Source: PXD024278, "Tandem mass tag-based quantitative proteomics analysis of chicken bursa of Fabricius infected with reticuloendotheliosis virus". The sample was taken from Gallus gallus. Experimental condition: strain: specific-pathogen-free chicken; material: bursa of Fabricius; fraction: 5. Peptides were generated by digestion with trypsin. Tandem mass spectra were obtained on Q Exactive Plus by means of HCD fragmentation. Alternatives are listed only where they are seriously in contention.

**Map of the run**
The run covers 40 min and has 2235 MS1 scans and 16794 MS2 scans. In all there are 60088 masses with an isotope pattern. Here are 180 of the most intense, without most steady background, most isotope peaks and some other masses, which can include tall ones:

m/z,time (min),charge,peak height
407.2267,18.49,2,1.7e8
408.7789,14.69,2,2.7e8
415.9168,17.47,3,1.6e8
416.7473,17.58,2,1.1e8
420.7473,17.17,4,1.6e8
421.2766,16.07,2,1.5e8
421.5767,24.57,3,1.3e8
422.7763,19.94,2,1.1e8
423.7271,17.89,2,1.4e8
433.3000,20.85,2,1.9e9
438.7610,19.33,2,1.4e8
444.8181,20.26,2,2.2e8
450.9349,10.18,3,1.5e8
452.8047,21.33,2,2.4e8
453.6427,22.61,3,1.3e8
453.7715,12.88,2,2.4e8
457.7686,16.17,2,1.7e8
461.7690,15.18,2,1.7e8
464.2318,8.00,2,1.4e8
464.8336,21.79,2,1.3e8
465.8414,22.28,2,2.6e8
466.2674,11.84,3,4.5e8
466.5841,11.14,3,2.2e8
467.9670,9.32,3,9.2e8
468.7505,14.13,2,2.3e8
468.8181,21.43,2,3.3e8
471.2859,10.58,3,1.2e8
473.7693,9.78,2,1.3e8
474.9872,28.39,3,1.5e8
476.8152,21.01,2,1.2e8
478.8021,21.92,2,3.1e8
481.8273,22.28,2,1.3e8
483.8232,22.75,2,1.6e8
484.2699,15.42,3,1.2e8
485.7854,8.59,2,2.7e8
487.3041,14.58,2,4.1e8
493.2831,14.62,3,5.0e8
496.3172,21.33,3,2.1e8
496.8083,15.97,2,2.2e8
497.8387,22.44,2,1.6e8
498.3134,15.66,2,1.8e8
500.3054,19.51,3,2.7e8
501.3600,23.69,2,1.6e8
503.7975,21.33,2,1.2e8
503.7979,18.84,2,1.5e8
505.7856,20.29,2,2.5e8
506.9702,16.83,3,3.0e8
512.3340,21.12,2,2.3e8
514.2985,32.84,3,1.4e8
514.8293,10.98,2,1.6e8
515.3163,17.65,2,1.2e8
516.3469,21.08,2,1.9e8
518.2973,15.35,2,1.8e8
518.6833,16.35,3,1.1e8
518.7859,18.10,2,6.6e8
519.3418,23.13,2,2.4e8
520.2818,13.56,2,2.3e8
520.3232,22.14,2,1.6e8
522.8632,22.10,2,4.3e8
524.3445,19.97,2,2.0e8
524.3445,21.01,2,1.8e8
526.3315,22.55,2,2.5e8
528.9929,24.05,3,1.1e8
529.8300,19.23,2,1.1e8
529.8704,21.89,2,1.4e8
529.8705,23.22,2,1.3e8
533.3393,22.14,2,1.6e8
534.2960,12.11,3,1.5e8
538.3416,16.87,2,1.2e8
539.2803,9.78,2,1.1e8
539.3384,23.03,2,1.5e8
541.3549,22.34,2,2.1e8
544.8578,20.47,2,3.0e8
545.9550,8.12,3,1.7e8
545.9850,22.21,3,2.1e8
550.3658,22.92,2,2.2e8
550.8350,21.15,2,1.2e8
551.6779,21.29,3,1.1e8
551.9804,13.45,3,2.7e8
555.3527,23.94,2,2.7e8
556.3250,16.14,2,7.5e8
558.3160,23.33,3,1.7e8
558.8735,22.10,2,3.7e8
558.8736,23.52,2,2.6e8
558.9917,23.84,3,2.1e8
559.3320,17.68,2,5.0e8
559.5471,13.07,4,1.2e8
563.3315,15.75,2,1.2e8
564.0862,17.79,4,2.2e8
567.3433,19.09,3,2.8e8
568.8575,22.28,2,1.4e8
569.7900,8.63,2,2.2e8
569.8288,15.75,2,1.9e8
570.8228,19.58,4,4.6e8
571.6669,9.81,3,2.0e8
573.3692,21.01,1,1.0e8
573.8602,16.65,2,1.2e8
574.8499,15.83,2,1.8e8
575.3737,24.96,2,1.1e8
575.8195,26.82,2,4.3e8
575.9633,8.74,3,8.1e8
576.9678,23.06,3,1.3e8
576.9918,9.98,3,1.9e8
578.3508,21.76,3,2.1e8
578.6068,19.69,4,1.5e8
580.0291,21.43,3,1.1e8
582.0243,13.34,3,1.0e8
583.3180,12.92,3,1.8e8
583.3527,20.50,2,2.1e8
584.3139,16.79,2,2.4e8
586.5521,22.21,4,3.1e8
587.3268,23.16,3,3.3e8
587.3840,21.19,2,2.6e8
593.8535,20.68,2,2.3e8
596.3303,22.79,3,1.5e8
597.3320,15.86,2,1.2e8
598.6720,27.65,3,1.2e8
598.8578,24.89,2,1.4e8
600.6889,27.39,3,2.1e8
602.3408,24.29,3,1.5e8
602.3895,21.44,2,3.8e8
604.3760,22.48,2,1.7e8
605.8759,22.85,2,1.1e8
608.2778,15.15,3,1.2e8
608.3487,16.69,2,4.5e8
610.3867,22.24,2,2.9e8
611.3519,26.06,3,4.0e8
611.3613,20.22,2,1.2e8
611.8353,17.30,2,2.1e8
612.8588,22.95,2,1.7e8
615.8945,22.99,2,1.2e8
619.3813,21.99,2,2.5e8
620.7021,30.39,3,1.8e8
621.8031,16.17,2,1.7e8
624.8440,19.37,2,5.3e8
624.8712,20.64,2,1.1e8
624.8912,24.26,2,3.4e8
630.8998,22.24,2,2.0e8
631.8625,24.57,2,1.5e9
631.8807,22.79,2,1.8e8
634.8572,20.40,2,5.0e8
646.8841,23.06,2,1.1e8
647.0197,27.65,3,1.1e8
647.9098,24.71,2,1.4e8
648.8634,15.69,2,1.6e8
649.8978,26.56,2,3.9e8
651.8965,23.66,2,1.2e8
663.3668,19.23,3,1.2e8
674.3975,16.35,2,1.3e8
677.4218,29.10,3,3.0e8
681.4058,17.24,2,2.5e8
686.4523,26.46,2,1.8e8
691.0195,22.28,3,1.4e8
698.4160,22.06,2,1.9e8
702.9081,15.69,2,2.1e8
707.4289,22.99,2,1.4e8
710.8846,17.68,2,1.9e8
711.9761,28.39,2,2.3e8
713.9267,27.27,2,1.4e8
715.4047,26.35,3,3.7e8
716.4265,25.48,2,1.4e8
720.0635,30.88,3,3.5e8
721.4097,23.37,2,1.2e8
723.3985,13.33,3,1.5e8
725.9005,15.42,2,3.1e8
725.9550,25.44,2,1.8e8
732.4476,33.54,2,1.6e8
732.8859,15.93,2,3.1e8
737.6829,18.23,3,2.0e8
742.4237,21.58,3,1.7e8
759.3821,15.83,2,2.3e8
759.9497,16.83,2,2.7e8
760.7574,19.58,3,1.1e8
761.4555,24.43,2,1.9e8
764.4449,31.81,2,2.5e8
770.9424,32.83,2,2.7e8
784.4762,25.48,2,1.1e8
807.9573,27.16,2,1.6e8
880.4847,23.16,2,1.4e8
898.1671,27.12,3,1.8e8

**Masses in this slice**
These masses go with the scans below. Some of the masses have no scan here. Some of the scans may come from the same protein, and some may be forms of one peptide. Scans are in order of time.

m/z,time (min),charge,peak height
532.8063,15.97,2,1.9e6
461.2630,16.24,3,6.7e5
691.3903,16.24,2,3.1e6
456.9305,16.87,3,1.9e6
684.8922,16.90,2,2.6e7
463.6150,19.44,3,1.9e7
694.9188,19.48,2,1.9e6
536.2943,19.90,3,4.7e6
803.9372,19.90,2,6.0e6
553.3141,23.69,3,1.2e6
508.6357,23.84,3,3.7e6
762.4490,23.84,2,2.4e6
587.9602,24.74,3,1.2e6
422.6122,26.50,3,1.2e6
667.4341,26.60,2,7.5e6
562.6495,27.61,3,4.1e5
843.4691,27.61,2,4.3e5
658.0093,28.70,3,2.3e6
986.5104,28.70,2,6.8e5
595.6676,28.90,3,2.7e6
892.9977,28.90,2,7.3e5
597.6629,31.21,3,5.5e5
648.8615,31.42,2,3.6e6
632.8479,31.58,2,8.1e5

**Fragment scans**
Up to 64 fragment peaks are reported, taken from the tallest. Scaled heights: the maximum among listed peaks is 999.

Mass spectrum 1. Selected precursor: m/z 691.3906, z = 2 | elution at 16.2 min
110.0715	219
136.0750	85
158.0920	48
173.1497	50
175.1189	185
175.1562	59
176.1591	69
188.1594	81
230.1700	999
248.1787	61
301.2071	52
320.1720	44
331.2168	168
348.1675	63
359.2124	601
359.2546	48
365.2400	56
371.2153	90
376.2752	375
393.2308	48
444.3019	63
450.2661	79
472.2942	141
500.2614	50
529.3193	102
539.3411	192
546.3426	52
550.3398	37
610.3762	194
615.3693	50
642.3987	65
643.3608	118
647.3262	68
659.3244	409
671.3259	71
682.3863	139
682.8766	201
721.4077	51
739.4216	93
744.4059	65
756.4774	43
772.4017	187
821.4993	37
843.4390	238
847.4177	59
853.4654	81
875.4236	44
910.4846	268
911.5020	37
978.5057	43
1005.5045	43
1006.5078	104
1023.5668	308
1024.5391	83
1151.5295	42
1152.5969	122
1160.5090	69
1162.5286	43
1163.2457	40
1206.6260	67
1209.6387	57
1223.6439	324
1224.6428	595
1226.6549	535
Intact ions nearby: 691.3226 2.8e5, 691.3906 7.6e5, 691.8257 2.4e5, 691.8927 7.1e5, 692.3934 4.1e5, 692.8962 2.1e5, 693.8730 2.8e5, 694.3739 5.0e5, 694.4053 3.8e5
Peptide: (tmt)-ELGNEAYK(tmt)
Estimated confidence: 0.99
Peak identities:
110.0715	219	none
136.0750	85	Y immonium
158.0920	48	none
173.1497	50	none
175.1189	185	none
175.1562	59	none
176.1591	69	none
188.1594	81	none
230.1700	999	tag ion
248.1787	61	none
301.2071	52	none
320.1720	44	none
331.2168	168	a1
348.1675	63	none
359.2124	601	b1
359.2546	48	y1-NH3
365.2400	56	none
371.2153	90	none
376.2752	375	y1
393.2308	48	none
444.3019	63	a2
450.2661	79	none
472.2942	141	b2
500.2614	50	none
529.3193	102	b3
539.3411	192	y2
546.3426	52	none
550.3398	37	none
610.3762	194	y3
615.3693	50	a4
642.3987	65	none
643.3608	118	b4
647.3262	68	none
659.3244	409	none
671.3259	71	none
682.3863	139	p-H2O++
682.8766	201	p-NH3++
721.4077	51	y4-H2O
739.4216	93	y4
744.4059	65	a5
756.4774	43	none
772.4017	187	b5
821.4993	37	none
843.4390	238	b6
847.4177	59	none
853.4654	81	y5
875.4236	44	none
910.4846	268	y6
911.5020	37	none
978.5057	43	a7
1005.5045	43	none
1006.5078	104	b7
1023.5668	308	y7
1024.5391	83	none
1151.5295	42	none
1152.5969	122	none
1160.5090	69	none
1162.5286	43	none
1163.2457	40	none
1206.6260	67	none
1209.6387	57	none
1223.6439	324	none
1224.6428	595	none
1226.6549	535	none

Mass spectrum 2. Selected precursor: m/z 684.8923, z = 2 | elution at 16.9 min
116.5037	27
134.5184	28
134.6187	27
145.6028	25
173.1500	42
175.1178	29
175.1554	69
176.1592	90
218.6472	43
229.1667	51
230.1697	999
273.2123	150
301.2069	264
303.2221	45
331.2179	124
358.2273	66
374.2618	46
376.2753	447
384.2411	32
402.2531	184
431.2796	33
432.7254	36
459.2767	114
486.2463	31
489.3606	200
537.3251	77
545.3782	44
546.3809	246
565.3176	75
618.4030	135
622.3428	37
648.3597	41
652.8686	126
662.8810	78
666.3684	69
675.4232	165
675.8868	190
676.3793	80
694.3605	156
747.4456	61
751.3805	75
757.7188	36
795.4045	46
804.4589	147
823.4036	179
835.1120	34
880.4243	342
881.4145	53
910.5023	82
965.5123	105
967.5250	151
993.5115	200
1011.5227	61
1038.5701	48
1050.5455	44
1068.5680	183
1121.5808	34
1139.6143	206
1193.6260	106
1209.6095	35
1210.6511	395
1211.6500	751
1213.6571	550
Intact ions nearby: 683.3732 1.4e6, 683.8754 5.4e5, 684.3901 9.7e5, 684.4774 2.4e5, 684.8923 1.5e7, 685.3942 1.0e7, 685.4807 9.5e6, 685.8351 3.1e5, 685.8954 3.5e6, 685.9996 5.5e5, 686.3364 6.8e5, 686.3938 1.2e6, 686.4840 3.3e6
Peptide: (tmt)-ATYEEGLK(tmt)
Estimated confidence: 0.99
Peak identities:
116.5037	27	none
134.5184	28	none
134.6187	27	none
145.6028	25	none
173.1500	42	none
175.1178	29	none
175.1554	69	none
176.1592	90	none
218.6472	43	none
229.1667	51	none
230.1697	999	tag ion
273.2123	150	a1
301.2069	264	b1
303.2221	45	none
331.2179	124	none
358.2273	66	none
374.2618	46	a2
376.2753	447	y1
384.2411	32	b2-H2O
402.2531	184	b2
431.2796	33	none
432.7254	36	none
459.2767	114	none
486.2463	31	none
489.3606	200	y2
537.3251	77	a3
545.3782	44	none
546.3809	246	y3
565.3176	75	b3
618.4030	135	none
622.3428	37	none
648.3597	41	none
652.8686	126	none
662.8810	78	none
666.3684	69	a4
675.4232	165	y4
675.8868	190	p-H2O++
676.3793	80	p-NH3++
694.3605	156	b4
747.4456	61	none
751.3805	75	none
757.7188	36	none
795.4045	46	a5
804.4589	147	y5
823.4036	179	b5
835.1120	34	none
880.4243	342	b6
881.4145	53	none
910.5023	82	none
965.5123	105	a7
967.5250	151	y6
993.5115	200	b7
1011.5227	61	none
1038.5701	48	none
1050.5455	44	none
1068.5680	183	y7
1121.5808	34	none
1139.6143	206	none
1193.6260	106	none
1209.6095	35	none
1210.6511	395	none
1211.6500	751	none
1213.6571	550	none

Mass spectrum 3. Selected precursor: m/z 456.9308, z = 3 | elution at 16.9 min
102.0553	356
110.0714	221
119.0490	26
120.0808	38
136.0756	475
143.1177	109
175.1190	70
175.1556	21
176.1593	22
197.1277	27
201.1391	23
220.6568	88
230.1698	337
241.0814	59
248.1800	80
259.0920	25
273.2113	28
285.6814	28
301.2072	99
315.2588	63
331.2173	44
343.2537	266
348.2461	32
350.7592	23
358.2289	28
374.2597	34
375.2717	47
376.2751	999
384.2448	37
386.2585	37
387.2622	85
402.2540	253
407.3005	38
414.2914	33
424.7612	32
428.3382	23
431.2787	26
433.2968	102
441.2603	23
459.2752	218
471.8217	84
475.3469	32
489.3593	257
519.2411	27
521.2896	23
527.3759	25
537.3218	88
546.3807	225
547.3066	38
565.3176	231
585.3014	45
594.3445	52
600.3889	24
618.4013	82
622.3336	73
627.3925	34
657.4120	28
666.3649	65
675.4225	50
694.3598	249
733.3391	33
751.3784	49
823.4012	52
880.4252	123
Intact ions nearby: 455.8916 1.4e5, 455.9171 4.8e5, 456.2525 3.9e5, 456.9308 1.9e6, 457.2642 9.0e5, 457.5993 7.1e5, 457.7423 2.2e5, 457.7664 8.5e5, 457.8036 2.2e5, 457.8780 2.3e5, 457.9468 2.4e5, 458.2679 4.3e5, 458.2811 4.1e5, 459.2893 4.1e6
The same neutral mass as scan 2, at another charge and at about the same time. Recurring here: scan 2's b3, b4, b5, b6, y1, y2, y3 and y4.
Peptide: (tmt)-ATYEEGLK(tmt)
Estimated confidence: 0.99
Peak identities:
102.0553	356	E immonium
110.0714	221	none
119.0490	26	none
120.0808	38	none
136.0756	475	Y immonium
143.1177	109	none
175.1190	70	none
175.1556	21	none
176.1593	22	none
197.1277	27	none
201.1391	23	none
220.6568	88	none
230.1698	337	tag ion
241.0814	59	int EE-H2O
248.1800	80	none
259.0920	25	int EE
273.2113	28	a1
285.6814	28	none
301.2072	99	b1
315.2588	63	none
331.2173	44	none
343.2537	266	none
348.2461	32	none
350.7592	23	none
358.2289	28	none
374.2597	34	a2
375.2717	47	none
376.2751	999	y1
384.2448	37	b2-H2O
386.2585	37	none
387.2622	85	none
402.2540	253	b2
407.3005	38	none
414.2914	33	none
424.7612	32	none
428.3382	23	none
431.2787	26	none
433.2968	102	none
441.2603	23	none
459.2752	218	none
471.8217	84	none
475.3469	32	none
489.3593	257	y2
519.2411	27	none
521.2896	23	none
527.3759	25	none
537.3218	88	a3
546.3807	225	y3
547.3066	38	b3-H2O
565.3176	231	b3
585.3014	45	none
594.3445	52	none
600.3889	24	none
618.4013	82	none
622.3336	73	none
627.3925	34	none
657.4120	28	y4-H2O
666.3649	65	a4
675.4225	50	y4
694.3598	249	b4
733.3391	33	none
751.3784	49	none
823.4012	52	b5
880.4252	123	b6

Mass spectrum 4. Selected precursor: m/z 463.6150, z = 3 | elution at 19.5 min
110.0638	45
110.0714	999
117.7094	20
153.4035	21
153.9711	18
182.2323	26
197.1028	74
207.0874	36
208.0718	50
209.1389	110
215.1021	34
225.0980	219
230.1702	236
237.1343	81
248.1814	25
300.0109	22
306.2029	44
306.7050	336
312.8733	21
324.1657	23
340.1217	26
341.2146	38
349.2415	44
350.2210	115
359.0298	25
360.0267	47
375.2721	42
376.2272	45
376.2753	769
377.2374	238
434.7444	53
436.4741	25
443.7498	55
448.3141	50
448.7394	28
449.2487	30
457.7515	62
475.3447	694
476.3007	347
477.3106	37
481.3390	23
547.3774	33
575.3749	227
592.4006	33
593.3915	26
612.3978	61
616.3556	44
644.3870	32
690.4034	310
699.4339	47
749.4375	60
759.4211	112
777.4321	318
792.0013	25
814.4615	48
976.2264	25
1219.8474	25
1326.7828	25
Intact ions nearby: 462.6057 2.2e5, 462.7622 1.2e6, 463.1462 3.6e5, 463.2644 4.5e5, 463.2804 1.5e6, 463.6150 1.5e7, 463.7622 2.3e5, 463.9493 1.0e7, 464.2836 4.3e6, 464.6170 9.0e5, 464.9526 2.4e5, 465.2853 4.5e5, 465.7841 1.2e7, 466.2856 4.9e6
Peptide: (tmt)-FVVN(deam)SHVK(tmt)
Estimated confidence: 0.99
Peak identities:
110.0638	45	none
110.0714	999	H immonium
117.7094	20	none
153.4035	21	none
153.9711	18	none
182.2323	26	none
197.1028	74	int SH-CO
207.0874	36	int SH-H2O
208.0718	50	none
209.1389	110	int HV-CO
215.1021	34	int VN(deam)
225.0980	219	int SH
230.1702	236	tag ion
237.1343	81	int HV
248.1814	25	none
300.0109	22	none
306.2029	44	none
306.7050	336	y3++
312.8733	21	none
324.1657	23	int SHV
340.1217	26	none
341.2146	38	y4-H2O++
349.2415	44	a1
350.2210	115	y4++
359.0298	25	none
360.0267	47	none
375.2721	42	none
376.2272	45	none
376.2753	769	y1
377.2374	238	b1
434.7444	53	none
436.4741	25	none
443.7498	55	none
448.3141	50	a2
448.7394	28	b6-H2O++
449.2487	30	none
457.7515	62	b6++
475.3447	694	y2
476.3007	347	b2
477.3106	37	none
481.3390	23	none
547.3774	33	a3
575.3749	227	b3
592.4006	33	none
593.3915	26	none
612.3978	61	y3
616.3556	44	none
644.3870	32	none
690.4034	310	b4
699.4339	47	y4
749.4375	60	a5
759.4211	112	b5-H2O
777.4321	318	b5
792.0013	25	none
814.4615	48	y5
976.2264	25	none
1219.8474	25	none
1326.7828	25	none

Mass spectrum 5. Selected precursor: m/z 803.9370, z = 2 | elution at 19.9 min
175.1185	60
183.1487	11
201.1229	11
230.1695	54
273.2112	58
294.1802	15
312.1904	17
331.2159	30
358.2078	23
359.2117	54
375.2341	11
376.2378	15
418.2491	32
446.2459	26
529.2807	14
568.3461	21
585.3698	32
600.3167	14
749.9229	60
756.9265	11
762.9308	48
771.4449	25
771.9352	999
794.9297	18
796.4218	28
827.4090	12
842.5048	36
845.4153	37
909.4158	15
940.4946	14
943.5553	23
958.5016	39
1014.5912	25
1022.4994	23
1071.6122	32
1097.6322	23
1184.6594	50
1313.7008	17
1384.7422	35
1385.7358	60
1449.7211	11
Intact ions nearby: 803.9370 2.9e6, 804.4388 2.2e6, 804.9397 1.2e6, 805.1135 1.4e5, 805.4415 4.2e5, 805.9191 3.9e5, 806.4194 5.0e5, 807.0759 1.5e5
Peptide: (tmt)-ESM(ox)ATGSIPITVR
Estimated confidence: 0.99
Peak identities:
175.1185	60	y1
183.1487	11	none
201.1229	11	none
230.1695	54	tag ion
273.2112	58	none
294.1802	15	int PIT-H2O
312.1904	17	int PIT
331.2159	30	a1
358.2078	23	y3-NH3
359.2117	54	b1
375.2341	11	y3
376.2378	15	none
418.2491	32	a2
446.2459	26	b2
529.2807	14	b3-CH4SO
568.3461	21	y5-NH3
585.3698	32	y5
600.3167	14	b4-CH4SO
749.9229	60	none
756.9265	11	none
762.9308	48	none
771.4449	25	none
771.9352	999	p-CH4SO++
794.9297	18	p-H2O++
796.4218	28	none
827.4090	12	none
842.5048	36	y8
845.4153	37	b7-CH4SO
909.4158	15	b7
940.4946	14	none
943.5553	23	y9
958.5016	39	b8-CH4SO
1014.5912	25	y10
1022.4994	23	b8
1071.6122	32	none
1097.6322	23	y11-CH4SO
1184.6594	50	y12-CH4SO
1313.7008	17	none
1384.7422	35	none
1385.7358	60	none
1449.7211	11	none

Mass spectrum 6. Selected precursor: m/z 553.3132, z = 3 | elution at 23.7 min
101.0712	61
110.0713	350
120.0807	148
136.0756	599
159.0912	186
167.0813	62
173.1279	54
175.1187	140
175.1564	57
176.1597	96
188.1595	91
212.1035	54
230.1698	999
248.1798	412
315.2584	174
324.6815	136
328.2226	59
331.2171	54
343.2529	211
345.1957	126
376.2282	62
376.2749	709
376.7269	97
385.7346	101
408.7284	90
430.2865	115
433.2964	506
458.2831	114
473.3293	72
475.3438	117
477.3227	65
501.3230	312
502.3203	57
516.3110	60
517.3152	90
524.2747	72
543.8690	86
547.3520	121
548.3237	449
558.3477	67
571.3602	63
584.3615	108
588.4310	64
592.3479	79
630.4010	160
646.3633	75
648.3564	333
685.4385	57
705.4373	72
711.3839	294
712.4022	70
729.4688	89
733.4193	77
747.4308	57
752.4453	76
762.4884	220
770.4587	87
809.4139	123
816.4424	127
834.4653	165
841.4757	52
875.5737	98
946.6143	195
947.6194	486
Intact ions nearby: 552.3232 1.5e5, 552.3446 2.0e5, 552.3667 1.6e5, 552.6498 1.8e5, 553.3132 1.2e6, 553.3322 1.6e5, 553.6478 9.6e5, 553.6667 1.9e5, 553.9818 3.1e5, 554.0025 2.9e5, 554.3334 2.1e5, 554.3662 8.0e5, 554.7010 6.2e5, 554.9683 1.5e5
Peptide: (tmt)-TLGM(ox)VSIYN(deam)GK(tmt)
Estimated confidence: 0.99
Peak identities:
101.0712	61	none
110.0713	350	none
120.0807	148	none
136.0756	599	Y immonium
159.0912	186	none
167.0813	62	none
173.1279	54	none
175.1187	140	none
175.1564	57	none
176.1597	96	none
188.1595	91	none
212.1035	54	none
230.1698	999	tag ion
248.1798	412	none
315.2584	174	none
324.6815	136	none
328.2226	59	none
331.2171	54	b1
343.2529	211	none
345.1957	126	none
376.2282	62	none
376.2749	709	y1
376.7269	97	none
385.7346	101	none
408.7284	90	none
430.2865	115	none
433.2964	506	y2
458.2831	114	none
473.3293	72	a3
475.3438	117	none
477.3227	65	none
501.3230	312	b3
502.3203	57	none
516.3110	60	none
517.3152	90	none
524.2747	72	none
543.8690	86	none
547.3520	121	none
548.3237	449	y3
558.3477	67	none
571.3602	63	none
584.3615	108	b4-CH4SO
588.4310	64	none
592.3479	79	none
630.4010	160	none
646.3633	75	none
648.3564	333	b4
685.4385	57	none
705.4373	72	none
711.3839	294	y4
712.4022	70	none
729.4688	89	none
733.4193	77	none
747.4308	57	b5
752.4453	76	none
762.4884	220	none
770.4587	87	b6-CH4SO
809.4139	123	none
816.4424	127	b6-H2O
834.4653	165	b6
841.4757	52	none
875.5737	98	none
946.6143	195	none
947.6194	486	none

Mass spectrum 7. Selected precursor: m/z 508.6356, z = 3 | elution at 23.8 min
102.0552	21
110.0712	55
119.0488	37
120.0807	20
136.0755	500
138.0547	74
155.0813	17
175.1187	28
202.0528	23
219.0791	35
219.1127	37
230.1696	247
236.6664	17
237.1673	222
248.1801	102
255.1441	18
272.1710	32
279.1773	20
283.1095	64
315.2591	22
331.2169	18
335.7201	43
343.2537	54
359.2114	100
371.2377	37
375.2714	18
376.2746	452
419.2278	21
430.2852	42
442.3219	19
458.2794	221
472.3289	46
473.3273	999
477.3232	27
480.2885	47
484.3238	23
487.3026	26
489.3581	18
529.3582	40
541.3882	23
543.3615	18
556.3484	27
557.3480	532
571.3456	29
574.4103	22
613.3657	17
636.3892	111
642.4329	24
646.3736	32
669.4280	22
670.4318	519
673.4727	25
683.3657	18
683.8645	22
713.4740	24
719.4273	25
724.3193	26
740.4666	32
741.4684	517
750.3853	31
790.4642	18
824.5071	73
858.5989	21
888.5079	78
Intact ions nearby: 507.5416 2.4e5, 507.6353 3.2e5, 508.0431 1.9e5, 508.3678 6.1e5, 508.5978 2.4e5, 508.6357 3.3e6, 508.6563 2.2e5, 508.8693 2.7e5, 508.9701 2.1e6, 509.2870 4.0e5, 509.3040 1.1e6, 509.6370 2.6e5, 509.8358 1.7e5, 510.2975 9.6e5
Peptide: (tmt)-EVVLAM(ox)YPK(tmt)
Estimated confidence: 0.99
Peak identities:
102.0552	21	E immonium
110.0712	55	none
119.0488	37	none
120.0807	20	none
136.0755	500	Y immonium
138.0547	74	none
155.0813	17	none
175.1187	28	none
202.0528	23	none
219.0791	35	int AM(ox)
219.1127	37	none
230.1696	247	tag ion
236.6664	17	none
237.1673	222	y2++
248.1801	102	none
255.1441	18	none
272.1710	32	none
279.1773	20	none
283.1095	64	none
315.2591	22	none
331.2169	18	a1
335.7201	43	none
343.2537	54	none
359.2114	100	b1
371.2377	37	none
375.2714	18	none
376.2746	452	y1
419.2278	21	none
430.2852	42	a2
442.3219	19	none
458.2794	221	b2
472.3289	46	none
473.3273	999	y2
477.3232	27	none
480.2885	47	none
484.3238	23	none
487.3026	26	p-CH4SO+++
489.3581	18	none
529.3582	40	a3
541.3882	23	none
543.3615	18	none
556.3484	27	none
557.3480	532	b3
571.3456	29	none
574.4103	22	none
613.3657	17	none
636.3892	111	y3
642.4329	24	a4
646.3736	32	none
669.4280	22	none
670.4318	519	b4
673.4727	25	none
683.3657	18	none
683.8645	22	none
713.4740	24	a5
719.4273	25	y4-CH4SO
724.3193	26	none
740.4666	32	none
741.4684	517	b5
750.3853	31	none
790.4642	18	y5-CH4SO
824.5071	73	b6-CH4SO
858.5989	21	none
888.5079	78	b6

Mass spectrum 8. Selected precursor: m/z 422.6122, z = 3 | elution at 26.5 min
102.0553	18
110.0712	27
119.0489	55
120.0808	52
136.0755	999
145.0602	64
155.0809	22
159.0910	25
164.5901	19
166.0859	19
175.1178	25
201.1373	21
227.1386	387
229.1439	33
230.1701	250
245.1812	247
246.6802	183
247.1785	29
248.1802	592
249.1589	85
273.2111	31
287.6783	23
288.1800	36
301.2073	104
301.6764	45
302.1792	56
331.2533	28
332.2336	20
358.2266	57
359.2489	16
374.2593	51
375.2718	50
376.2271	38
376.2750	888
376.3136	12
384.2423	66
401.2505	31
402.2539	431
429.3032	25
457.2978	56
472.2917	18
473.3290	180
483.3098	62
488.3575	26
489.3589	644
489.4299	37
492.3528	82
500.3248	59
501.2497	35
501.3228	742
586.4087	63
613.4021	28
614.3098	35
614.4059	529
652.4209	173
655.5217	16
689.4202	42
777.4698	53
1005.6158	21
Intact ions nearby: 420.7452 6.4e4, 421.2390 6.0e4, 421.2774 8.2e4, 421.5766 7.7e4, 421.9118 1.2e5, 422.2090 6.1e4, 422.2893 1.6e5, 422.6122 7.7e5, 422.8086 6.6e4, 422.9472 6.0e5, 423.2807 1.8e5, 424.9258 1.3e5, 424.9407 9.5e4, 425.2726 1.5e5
Peptide: (tmt)-SAILYLK(tmt)
Estimated confidence: 0.40
Peak identities:
102.0553	18	none
110.0712	27	none
119.0489	55	none
120.0808	52	none
136.0755	999	Y immonium
145.0602	64	none
155.0809	22	none
159.0910	25	none
164.5901	19	none
166.0859	19	none
175.1178	25	none
201.1373	21	none
227.1386	387	none
229.1439	33	none
230.1701	250	tag ion
245.1812	247	y2++
246.6802	183	none
247.1785	29	none
248.1802	592	none
249.1589	85	none
273.2111	31	none
287.6783	23	none
288.1800	36	none
301.2073	104	none
301.6764	45	none
302.1792	56	none
331.2533	28	none
332.2336	20	none
358.2266	57	none
359.2489	16	y1-NH3
374.2593	51	none
375.2718	50	none
376.2271	38	none
376.2750	888	y1
376.3136	12	none
384.2423	66	none
401.2505	31	none
402.2539	431	none
429.3032	25	none
457.2978	56	none
472.2917	18	none
473.3290	180	a3
483.3098	62	b3-H2O
488.3575	26	none
489.3589	644	y2
489.4299	37	none
492.3528	82	none
500.3248	59	none
501.2497	35	none
501.3228	742	b3
586.4087	63	a4
613.4021	28	none
614.3098	35	none
614.4059	529	b4
652.4209	173	y3
655.5217	16	none
689.4202	42	none
777.4698	53	b5
1005.6158	21	none

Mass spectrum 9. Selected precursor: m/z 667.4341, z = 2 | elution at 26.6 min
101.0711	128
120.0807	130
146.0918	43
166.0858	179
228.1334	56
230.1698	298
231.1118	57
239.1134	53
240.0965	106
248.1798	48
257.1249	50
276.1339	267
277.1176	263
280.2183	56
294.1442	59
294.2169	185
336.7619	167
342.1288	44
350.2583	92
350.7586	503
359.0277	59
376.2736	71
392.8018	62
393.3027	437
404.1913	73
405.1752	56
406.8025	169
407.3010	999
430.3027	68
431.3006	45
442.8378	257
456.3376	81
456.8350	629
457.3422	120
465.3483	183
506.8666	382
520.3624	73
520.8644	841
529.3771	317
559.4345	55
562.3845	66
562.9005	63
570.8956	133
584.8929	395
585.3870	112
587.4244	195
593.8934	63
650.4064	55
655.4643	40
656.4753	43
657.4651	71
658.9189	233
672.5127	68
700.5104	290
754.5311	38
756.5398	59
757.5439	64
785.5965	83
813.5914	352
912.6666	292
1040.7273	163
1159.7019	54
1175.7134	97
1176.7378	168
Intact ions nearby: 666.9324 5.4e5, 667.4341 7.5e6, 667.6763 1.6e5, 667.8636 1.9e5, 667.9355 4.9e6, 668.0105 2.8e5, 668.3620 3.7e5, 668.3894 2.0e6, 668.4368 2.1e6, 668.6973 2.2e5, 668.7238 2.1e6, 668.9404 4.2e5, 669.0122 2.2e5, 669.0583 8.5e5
Peptide: (tmt)-K(tmt)LIVQQF
Estimated confidence: 0.99
Peak identities:
101.0711	128	Q immonium
120.0807	130	F immonium
146.0918	43	none
166.0858	179	y1
228.1334	56	none
230.1698	298	tag ion
231.1118	57	none
239.1134	53	none
240.0965	106	none
248.1798	48	none
257.1249	50	none
276.1339	267	y2-H2O
277.1176	263	y2-NH3
280.2183	56	none
294.1442	59	y2
294.2169	185	none
336.7619	167	none
342.1288	44	none
350.2583	92	none
350.7586	503	none
359.0277	59	none
376.2736	71	none
392.8018	62	none
393.3027	437	none
404.1913	73	y3-H2O
405.1752	56	y3-NH3
406.8025	169	none
407.3010	999	none
430.3027	68	none
431.3006	45	none
442.8378	257	none
456.3376	81	none
456.8350	629	b4++
457.3422	120	none
465.3483	183	none
506.8666	382	none
520.3624	73	none
520.8644	841	b5++
529.3771	317	none
559.4345	55	a1
562.3845	66	none
562.9005	63	none
570.8956	133	none
584.8929	395	b6++
585.3870	112	none
587.4244	195	b1
593.8934	63	none
650.4064	55	none
655.4643	40	none
656.4753	43	none
657.4651	71	none
658.9189	233	p-NH3++
672.5127	68	a2
700.5104	290	b2
754.5311	38	none
756.5398	59	none
757.5439	64	none
785.5965	83	a3
813.5914	352	b3
912.6666	292	b4
1040.7273	163	b5
1159.7019	54	none
1175.7134	97	none
1176.7378	168	none

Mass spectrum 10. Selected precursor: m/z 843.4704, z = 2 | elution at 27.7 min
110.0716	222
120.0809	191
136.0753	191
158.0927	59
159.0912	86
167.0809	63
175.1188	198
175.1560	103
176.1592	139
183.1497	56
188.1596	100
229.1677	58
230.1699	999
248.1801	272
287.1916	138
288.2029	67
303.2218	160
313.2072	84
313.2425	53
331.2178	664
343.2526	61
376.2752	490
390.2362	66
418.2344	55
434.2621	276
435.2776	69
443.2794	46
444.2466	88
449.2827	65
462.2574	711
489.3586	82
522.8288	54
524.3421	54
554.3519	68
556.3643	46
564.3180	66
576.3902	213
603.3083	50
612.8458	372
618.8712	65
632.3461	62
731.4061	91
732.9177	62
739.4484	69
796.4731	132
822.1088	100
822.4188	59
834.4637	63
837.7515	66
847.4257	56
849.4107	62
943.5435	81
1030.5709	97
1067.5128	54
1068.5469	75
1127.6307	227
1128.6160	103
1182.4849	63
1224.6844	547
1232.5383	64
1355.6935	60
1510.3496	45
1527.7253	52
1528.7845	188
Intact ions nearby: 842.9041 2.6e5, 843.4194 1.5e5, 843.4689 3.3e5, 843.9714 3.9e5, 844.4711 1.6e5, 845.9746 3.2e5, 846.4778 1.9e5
Peptide: (tmt)-TMPPSFGYSLK(tmt)
Estimated confidence: 0.99
Peak identities:
110.0716	222	none
120.0809	191	F immonium
136.0753	191	Y immonium
158.0927	59	none
159.0912	86	none
167.0809	63	none
175.1188	198	none
175.1560	103	none
176.1592	139	none
183.1497	56	none
188.1596	100	none
229.1677	58	none
230.1699	999	tag ion
248.1801	272	none
287.1916	138	none
288.2029	67	none
303.2218	160	a1
313.2072	84	none
313.2425	53	none
331.2178	664	b1
343.2526	61	none
376.2752	490	y1
390.2362	66	none
418.2344	55	none
434.2621	276	a2
435.2776	69	none
443.2794	46	none
444.2466	88	b2-H2O
449.2827	65	none
462.2574	711	b2
489.3586	82	y2
522.8288	54	none
524.3421	54	none
554.3519	68	none
556.3643	46	none
564.3180	66	y8++
576.3902	213	y3
603.3083	50	none
612.8458	372	y9++
618.8712	65	none
632.3461	62	none
731.4061	91	none
732.9177	62	none
739.4484	69	y4
796.4731	132	y5
822.1088	100	none
822.4188	59	none
834.4637	63	p-H2O++
837.7515	66	none
847.4257	56	none
849.4107	62	none
943.5435	81	y6
1030.5709	97	y7
1067.5128	54	none
1068.5469	75	none
1127.6307	227	y8
1128.6160	103	none
1182.4849	63	none
1224.6844	547	y9
1232.5383	64	none
1355.6935	60	none
1510.3496	45	none
1527.7253	52	none
1528.7845	188	none

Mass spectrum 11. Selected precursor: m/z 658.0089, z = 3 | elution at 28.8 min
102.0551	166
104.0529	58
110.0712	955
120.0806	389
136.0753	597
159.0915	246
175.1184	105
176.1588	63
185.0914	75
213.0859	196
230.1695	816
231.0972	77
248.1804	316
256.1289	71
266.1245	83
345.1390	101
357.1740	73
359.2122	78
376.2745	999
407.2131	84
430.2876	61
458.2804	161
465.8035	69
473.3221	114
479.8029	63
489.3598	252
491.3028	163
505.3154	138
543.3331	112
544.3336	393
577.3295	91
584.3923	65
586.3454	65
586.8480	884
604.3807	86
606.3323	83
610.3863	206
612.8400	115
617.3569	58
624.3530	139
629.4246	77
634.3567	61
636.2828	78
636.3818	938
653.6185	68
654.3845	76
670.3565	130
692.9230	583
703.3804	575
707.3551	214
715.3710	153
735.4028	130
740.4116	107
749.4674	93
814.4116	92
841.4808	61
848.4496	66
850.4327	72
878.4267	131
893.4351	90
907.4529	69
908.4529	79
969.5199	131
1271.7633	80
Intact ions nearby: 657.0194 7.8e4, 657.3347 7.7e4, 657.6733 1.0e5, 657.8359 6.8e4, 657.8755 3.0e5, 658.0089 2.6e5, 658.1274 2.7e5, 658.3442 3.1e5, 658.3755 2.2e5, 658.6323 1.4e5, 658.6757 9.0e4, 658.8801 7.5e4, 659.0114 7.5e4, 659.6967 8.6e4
Peptide: (tmt)-SFNEWLTETEEK(tmt) as its M+1 isotope
Estimated confidence: 0.90
Could also be: (tmt)-EVPC(cam)YVFDEDLK(tmt) [0.05]
More than one peptide fits the precursor and some of the fragments.
Peak identities (top candidate):
102.0551	166	E immonium
104.0529	58	none
110.0712	955	none
120.0806	389	F immonium
136.0753	597	none
159.0915	246	W immonium
175.1184	105	none
176.1588	63	none
185.0914	75	none
213.0859	196	none
230.1695	816	tag ion
231.0972	77	none
248.1804	316	none
256.1289	71	none
266.1245	83	none
345.1390	101	none
357.1740	73	none
359.2122	78	none
376.2745	999	y1
407.2131	84	none
430.2876	61	none
458.2804	161	none
465.8035	69	none
473.3221	114	none
479.8029	63	none
489.3598	252	none
491.3028	163	none
505.3154	138	y2
543.3331	112	none
544.3336	393	none
577.3295	91	none
584.3923	65	none
586.3454	65	none
586.8480	884	none
604.3807	86	none
606.3323	83	none
610.3863	206	none
612.8400	115	none
617.3569	58	none
624.3530	139	none
629.4246	77	none
634.3567	61	y3
636.2828	78	none
636.3818	938	none
653.6185	68	none
654.3845	76	none
670.3565	130	none
692.9230	583	none
703.3804	575	none
707.3551	214	b4
715.3710	153	none
735.4028	130	y4
740.4116	107	none
749.4674	93	none
814.4116	92	none
841.4808	61	none
848.4496	66	none
850.4327	72	none
878.4267	131	none
893.4351	90	b5
907.4529	69	none
908.4529	79	none
969.5199	131	none
1271.7633	80	none

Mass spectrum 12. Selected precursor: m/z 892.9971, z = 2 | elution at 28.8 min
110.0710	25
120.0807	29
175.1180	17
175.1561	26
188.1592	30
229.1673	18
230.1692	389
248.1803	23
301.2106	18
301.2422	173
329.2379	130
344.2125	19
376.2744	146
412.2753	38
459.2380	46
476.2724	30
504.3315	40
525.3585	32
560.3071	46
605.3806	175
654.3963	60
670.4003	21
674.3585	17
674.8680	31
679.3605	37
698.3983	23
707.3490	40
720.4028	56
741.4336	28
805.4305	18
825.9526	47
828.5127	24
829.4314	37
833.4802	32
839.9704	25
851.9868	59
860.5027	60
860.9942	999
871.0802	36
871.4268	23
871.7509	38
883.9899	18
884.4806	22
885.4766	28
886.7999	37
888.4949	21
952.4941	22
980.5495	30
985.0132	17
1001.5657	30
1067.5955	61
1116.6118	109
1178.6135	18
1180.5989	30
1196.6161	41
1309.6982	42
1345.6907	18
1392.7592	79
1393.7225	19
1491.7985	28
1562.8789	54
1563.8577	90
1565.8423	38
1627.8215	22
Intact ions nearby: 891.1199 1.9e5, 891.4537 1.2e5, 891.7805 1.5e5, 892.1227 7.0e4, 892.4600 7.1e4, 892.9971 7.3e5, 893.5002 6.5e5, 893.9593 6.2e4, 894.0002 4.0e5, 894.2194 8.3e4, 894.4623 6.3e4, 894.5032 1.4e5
Peptide: (tmt)-VM(ox)LESFIDTQK(tmt)
Estimated confidence: 0.99
Peak identities:
110.0710	25	none
120.0807	29	F immonium
175.1180	17	none
175.1561	26	none
188.1592	30	none
229.1673	18	none
230.1692	389	tag ion
248.1803	23	none
301.2106	18	none
301.2422	173	a1
329.2379	130	b1
344.2125	19	none
376.2744	146	y1
412.2753	38	b2-CH4SO
459.2380	46	none
476.2724	30	b2
504.3315	40	y2
525.3585	32	b3-CH4SO
560.3071	46	none
605.3806	175	y3
654.3963	60	b4-CH4SO
670.4003	21	none
674.3585	17	none
674.8680	31	none
679.3605	37	none
698.3983	23	none
707.3490	40	none
720.4028	56	y4
741.4336	28	b5-CH4SO
805.4305	18	b5
825.9526	47	none
828.5127	24	none
829.4314	37	none
833.4802	32	y5
839.9704	25	none
851.9868	59	none
860.5027	60	none
860.9942	999	p-CH4SO++
871.0802	36	none
871.4268	23	none
871.7509	38	none
883.9899	18	p-H2O++
884.4806	22	p-NH3++
885.4766	28	none
886.7999	37	none
888.4949	21	b6-CH4SO
952.4941	22	b6
980.5495	30	y6
985.0132	17	none
1001.5657	30	none
1067.5955	61	y7
1116.6118	109	b8-CH4SO
1178.6135	18	y8-H2O
1180.5989	30	b8
1196.6161	41	y8
1309.6982	42	y9
1345.6907	18	none
1392.7592	79	none
1393.7225	19	none
1491.7985	28	none
1562.8789	54	none
1563.8577	90	none
1565.8423	38	none
1627.8215	22	none

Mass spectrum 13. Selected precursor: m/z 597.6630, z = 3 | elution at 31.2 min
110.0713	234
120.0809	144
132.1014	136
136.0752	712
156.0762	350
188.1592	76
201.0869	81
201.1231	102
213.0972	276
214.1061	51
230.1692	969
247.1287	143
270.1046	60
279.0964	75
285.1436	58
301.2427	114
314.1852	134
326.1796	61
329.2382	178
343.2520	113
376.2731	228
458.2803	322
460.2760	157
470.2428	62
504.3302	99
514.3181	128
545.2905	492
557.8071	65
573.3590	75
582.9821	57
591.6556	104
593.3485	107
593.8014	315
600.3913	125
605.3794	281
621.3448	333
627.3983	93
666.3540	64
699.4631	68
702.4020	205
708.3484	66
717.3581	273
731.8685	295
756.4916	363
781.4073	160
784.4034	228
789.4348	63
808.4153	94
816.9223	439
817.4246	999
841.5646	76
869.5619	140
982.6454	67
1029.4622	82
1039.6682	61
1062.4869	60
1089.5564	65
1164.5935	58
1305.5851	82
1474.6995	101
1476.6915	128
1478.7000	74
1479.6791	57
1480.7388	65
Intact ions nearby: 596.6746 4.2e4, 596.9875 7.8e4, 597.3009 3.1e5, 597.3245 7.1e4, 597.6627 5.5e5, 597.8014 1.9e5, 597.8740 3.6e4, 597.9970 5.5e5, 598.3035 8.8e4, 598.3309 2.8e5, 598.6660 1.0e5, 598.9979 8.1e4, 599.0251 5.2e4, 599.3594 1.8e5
Relative to scan 12, this peptide measures about 5.99 Da heavier. Recurring here: scan 12's b1, y1, y2 and y3.
Peptide: (tmt)-VMLESFIDTQK(tmt), carrying a sodium ion in place of a proton (+21.982 Da) at an undetermined site
Estimated confidence: 0.90
Peak identities:
110.0713	234	none
120.0809	144	F immonium
132.1014	136	none
136.0752	712	none
156.0762	350	none
188.1592	76	none
201.0869	81	none
201.1231	102	none
213.0972	276	none
214.1061	51	none
230.1692	969	tag ion
247.1287	143	none
270.1046	60	none
279.0964	75	none
285.1436	58	none
301.2427	114	a1
314.1852	134	none
326.1796	61	none
329.2382	178	b1
343.2520	113	none
376.2731	228	y1
458.2803	322	none
460.2760	157	b2
470.2428	62	none
504.3302	99	y2
514.3181	128	none
545.2905	492	y7++
557.8071	65	none
573.3590	75	b3
582.9821	57	none
591.6556	104	p-H2O+++
593.3485	107	none
593.8014	315	none
600.3913	125	none
605.3794	281	y3
621.3448	333	none
627.3983	93	none
666.3540	64	y9++
699.4631	68	none
702.4020	205	b4
708.3484	66	none
717.3581	273	none
731.8685	295	y10++
756.4916	363	none
781.4073	160	none
784.4034	228	none
789.4348	63	b5
808.4153	94	none
816.9223	439	none
817.4246	999	none
841.5646	76	none
869.5619	140	none
982.6454	67	none
1029.4622	82	none
1039.6682	61	none
1062.4869	60	none
1089.5564	65	y7
1164.5935	58	none
1305.5851	82	none
1474.6995	101	none
1476.6915	128	none
1478.7000	74	none
1479.6791	57	none
1480.7388	65	none

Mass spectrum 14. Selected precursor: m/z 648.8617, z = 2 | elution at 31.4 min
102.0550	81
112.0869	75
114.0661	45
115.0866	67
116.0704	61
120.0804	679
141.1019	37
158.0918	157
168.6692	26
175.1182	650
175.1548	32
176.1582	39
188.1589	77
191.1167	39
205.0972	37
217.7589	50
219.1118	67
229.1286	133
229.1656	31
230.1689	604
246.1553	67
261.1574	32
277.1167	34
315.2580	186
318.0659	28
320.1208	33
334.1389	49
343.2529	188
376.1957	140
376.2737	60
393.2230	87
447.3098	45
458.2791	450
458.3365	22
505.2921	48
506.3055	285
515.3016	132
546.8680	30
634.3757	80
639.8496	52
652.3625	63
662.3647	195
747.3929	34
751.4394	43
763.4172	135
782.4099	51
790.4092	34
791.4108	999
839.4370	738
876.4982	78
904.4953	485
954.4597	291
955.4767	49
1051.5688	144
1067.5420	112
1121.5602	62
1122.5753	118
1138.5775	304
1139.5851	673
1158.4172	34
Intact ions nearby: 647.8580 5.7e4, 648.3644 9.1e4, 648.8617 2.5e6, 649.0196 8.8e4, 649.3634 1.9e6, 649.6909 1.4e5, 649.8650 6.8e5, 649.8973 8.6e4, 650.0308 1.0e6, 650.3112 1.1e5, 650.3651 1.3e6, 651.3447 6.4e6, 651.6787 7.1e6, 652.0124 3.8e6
Peptide: (tmt)-LN(deam)GFEIFAR
Estimated confidence: 0.99
Peak identities:
102.0550	81	E immonium
112.0869	75	R-NH3 immonium
114.0661	45	none
115.0866	67	none
116.0704	61	none
120.0804	679	F immonium
141.1019	37	none
158.0918	157	y1-NH3
168.6692	26	none
175.1182	650	y1
175.1548	32	none
176.1582	39	none
188.1589	77	none
191.1167	39	int FA-CO
205.0972	37	int GF
217.7589	50	none
219.1118	67	int FA
229.1286	133	y2-NH3
229.1656	31	none
230.1689	604	tag ion
246.1553	67	y2
261.1574	32	int IF
277.1167	34	int FE
315.2580	186	a1
318.0659	28	none
320.1208	33	int N(deam)GF
334.1389	49	int GFE
343.2529	188	b1
376.1957	140	y3-NH3
376.2737	60	none
393.2230	87	y3
447.3098	45	none
458.2791	450	b2
458.3365	22	none
505.2921	48	none
506.3055	285	y4
515.3016	132	b3
546.8680	30	none
634.3757	80	a4
639.8496	52	p-H2O++
652.3625	63	none
662.3647	195	b4
747.3929	34	none
751.4394	43	none
763.4172	135	a5
782.4099	51	y6
790.4092	34	none
791.4108	999	b5
839.4370	738	y7
876.4982	78	a6
904.4953	485	b6
954.4597	291	y8
955.4767	49	none
1051.5688	144	b7
1067.5420	112	none
1121.5602	62	none
1122.5753	118	none
1138.5775	304	none
1139.5851	673	none
1158.4172	34	none

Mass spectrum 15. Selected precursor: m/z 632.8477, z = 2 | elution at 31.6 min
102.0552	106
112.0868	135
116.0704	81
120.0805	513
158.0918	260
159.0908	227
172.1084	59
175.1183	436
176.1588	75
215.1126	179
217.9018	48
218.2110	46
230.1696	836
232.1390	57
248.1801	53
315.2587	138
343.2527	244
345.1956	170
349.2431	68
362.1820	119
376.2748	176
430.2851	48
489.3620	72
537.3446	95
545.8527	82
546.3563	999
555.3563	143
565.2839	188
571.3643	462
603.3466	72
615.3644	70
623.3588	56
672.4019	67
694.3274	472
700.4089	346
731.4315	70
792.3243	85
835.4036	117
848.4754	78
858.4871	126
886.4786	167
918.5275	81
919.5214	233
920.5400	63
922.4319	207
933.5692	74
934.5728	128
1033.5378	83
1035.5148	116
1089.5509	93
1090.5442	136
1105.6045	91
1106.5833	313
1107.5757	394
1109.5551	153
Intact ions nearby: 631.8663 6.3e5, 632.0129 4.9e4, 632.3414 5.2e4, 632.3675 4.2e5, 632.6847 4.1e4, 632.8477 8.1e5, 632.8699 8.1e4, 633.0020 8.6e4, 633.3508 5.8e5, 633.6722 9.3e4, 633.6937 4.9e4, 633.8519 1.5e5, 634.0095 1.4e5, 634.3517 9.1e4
Peptide: (tmt)-ILDEWFGR
Estimated confidence: 0.99
Peak identities:
102.0552	106	E immonium
112.0868	135	R-NH3 immonium
116.0704	81	none
120.0805	513	F immonium
158.0918	260	y1-NH3
159.0908	227	W immonium
172.1084	59	none
175.1183	436	y1
176.1588	75	none
215.1126	179	y2-NH3
217.9018	48	none
218.2110	46	none
230.1696	836	tag ion
232.1390	57	y2
248.1801	53	none
315.2587	138	a1
343.2527	244	b1
345.1956	170	none
349.2431	68	none
362.1820	119	y3-NH3
376.2748	176	none
430.2851	48	none
489.3620	72	none
537.3446	95	none
545.8527	82	none
546.3563	999	none
555.3563	143	none
565.2839	188	y4
571.3643	462	b3
603.3466	72	none
615.3644	70	none
623.3588	56	none
672.4019	67	none
694.3274	472	y5
700.4089	346	b4
731.4315	70	none
792.3243	85	y6-NH3
835.4036	117	none
848.4754	78	none
858.4871	126	a5
886.4786	167	b5
918.5275	81	none
919.5214	233	none
920.5400	63	none
922.4319	207	y7
933.5692	74	none
934.5728	128	none
1033.5378	83	b6
1035.5148	116	none
1089.5509	93	none
1090.5442	136	none
1105.6045	91	none
1106.5833	313	none
1107.5757	394	none
1109.5551	153	none

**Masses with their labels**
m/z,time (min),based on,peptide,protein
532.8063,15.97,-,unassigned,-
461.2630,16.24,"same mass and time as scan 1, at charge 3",(tmt)-ELGNEAYK(tmt),STIP1
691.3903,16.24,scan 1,(tmt)-ELGNEAYK(tmt),STIP1
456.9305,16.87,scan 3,(tmt)-ATYEEGLK(tmt),STIP1
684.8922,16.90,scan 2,(tmt)-ATYEEGLK(tmt),STIP1
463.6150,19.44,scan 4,(tmt)-FVVN(deam)SHVK(tmt),DNA replication licensing factor MCM2 (Q5ZLZ1)
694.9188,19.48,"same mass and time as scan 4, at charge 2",(tmt)-FVVN(deam)SHVK(tmt),DNA replication licensing factor MCM2 (Q5ZLZ1)
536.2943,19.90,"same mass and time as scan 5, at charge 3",(tmt)-ESM(ox)ATGSIPITVR,DNA replication licensing factor MCM2 (Q5ZLZ1)
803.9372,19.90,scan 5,(tmt)-ESM(ox)ATGSIPITVR,DNA replication licensing factor MCM2 (Q5ZLZ1)
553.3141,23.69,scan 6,(tmt)-TLGM(ox)VSIYN(deam)GK(tmt),ITGAV
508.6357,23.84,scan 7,(tmt)-EVVLAM(ox)YPK(tmt),DNA replication licensing factor MCM2 (Q5ZLZ1)
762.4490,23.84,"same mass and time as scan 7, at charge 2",(tmt)-EVVLAM(ox)YPK(tmt),DNA replication licensing factor MCM2 (Q5ZLZ1)
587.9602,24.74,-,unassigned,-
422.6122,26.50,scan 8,(tmt)-SAILYLK(tmt) (only a guess),"ITGAV, if the peptide is right"
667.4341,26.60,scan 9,(tmt)-K(tmt)LIVQQF,DNA replication licensing factor MCM2 (Q5ZLZ1)
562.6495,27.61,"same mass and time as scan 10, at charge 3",(tmt)-TMPPSFGYSLK(tmt),ITGAV
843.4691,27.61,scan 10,(tmt)-TMPPSFGYSLK(tmt),ITGAV
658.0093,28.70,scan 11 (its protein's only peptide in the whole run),(tmt)-SFNEWLTETEEK(tmt) as its M+1 isotope,DMD (rests on one peptide)
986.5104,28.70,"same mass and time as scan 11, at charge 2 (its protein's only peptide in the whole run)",(tmt)-SFNEWLTETEEK(tmt) as its M+1 isotope,DMD (rests on one peptide)
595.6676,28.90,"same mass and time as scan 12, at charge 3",(tmt)-VM(ox)LESFIDTQK(tmt),DNA replication licensing factor MCM2 (Q5ZLZ1)
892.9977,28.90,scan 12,(tmt)-VM(ox)LESFIDTQK(tmt),DNA replication licensing factor MCM2 (Q5ZLZ1)
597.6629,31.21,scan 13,"(tmt)-VMLESFIDTQK(tmt) and a sodium ion in place of a proton (+21.982 Da), position not fixed by the fragments",DNA replication licensing factor MCM2 (Q5ZLZ1)
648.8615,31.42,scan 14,(tmt)-LN(deam)GFEIFAR,ITGAV
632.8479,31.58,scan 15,(tmt)-ILDEWFGR,DIS3L2

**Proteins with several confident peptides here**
- Scans 1, 2 and 3: 2 peptides of Stress-induced-phosphoprotein 1 (STIP1, A0A8V0X7X7). These scans cover residues 100-107 and 228-235 of its 541 residues.
- Scans 4, 5, 7, 9, 12 and 13: 5 peptides of DNA replication licensing factor MCM2 (RCJMB04_4e20, Q5ZLZ1). These scans cover residues 252-260, 665-672, 737-749, 781-791 and 882-888 of its 888 residues.
- Scans 6, 10 and 14: 3 peptides of Integrin alpha-V (ITGAV, P26008). These scans cover residues 267-277, 349-357 and 417-427 of its 1034 residues. Scan 8 may belong here too.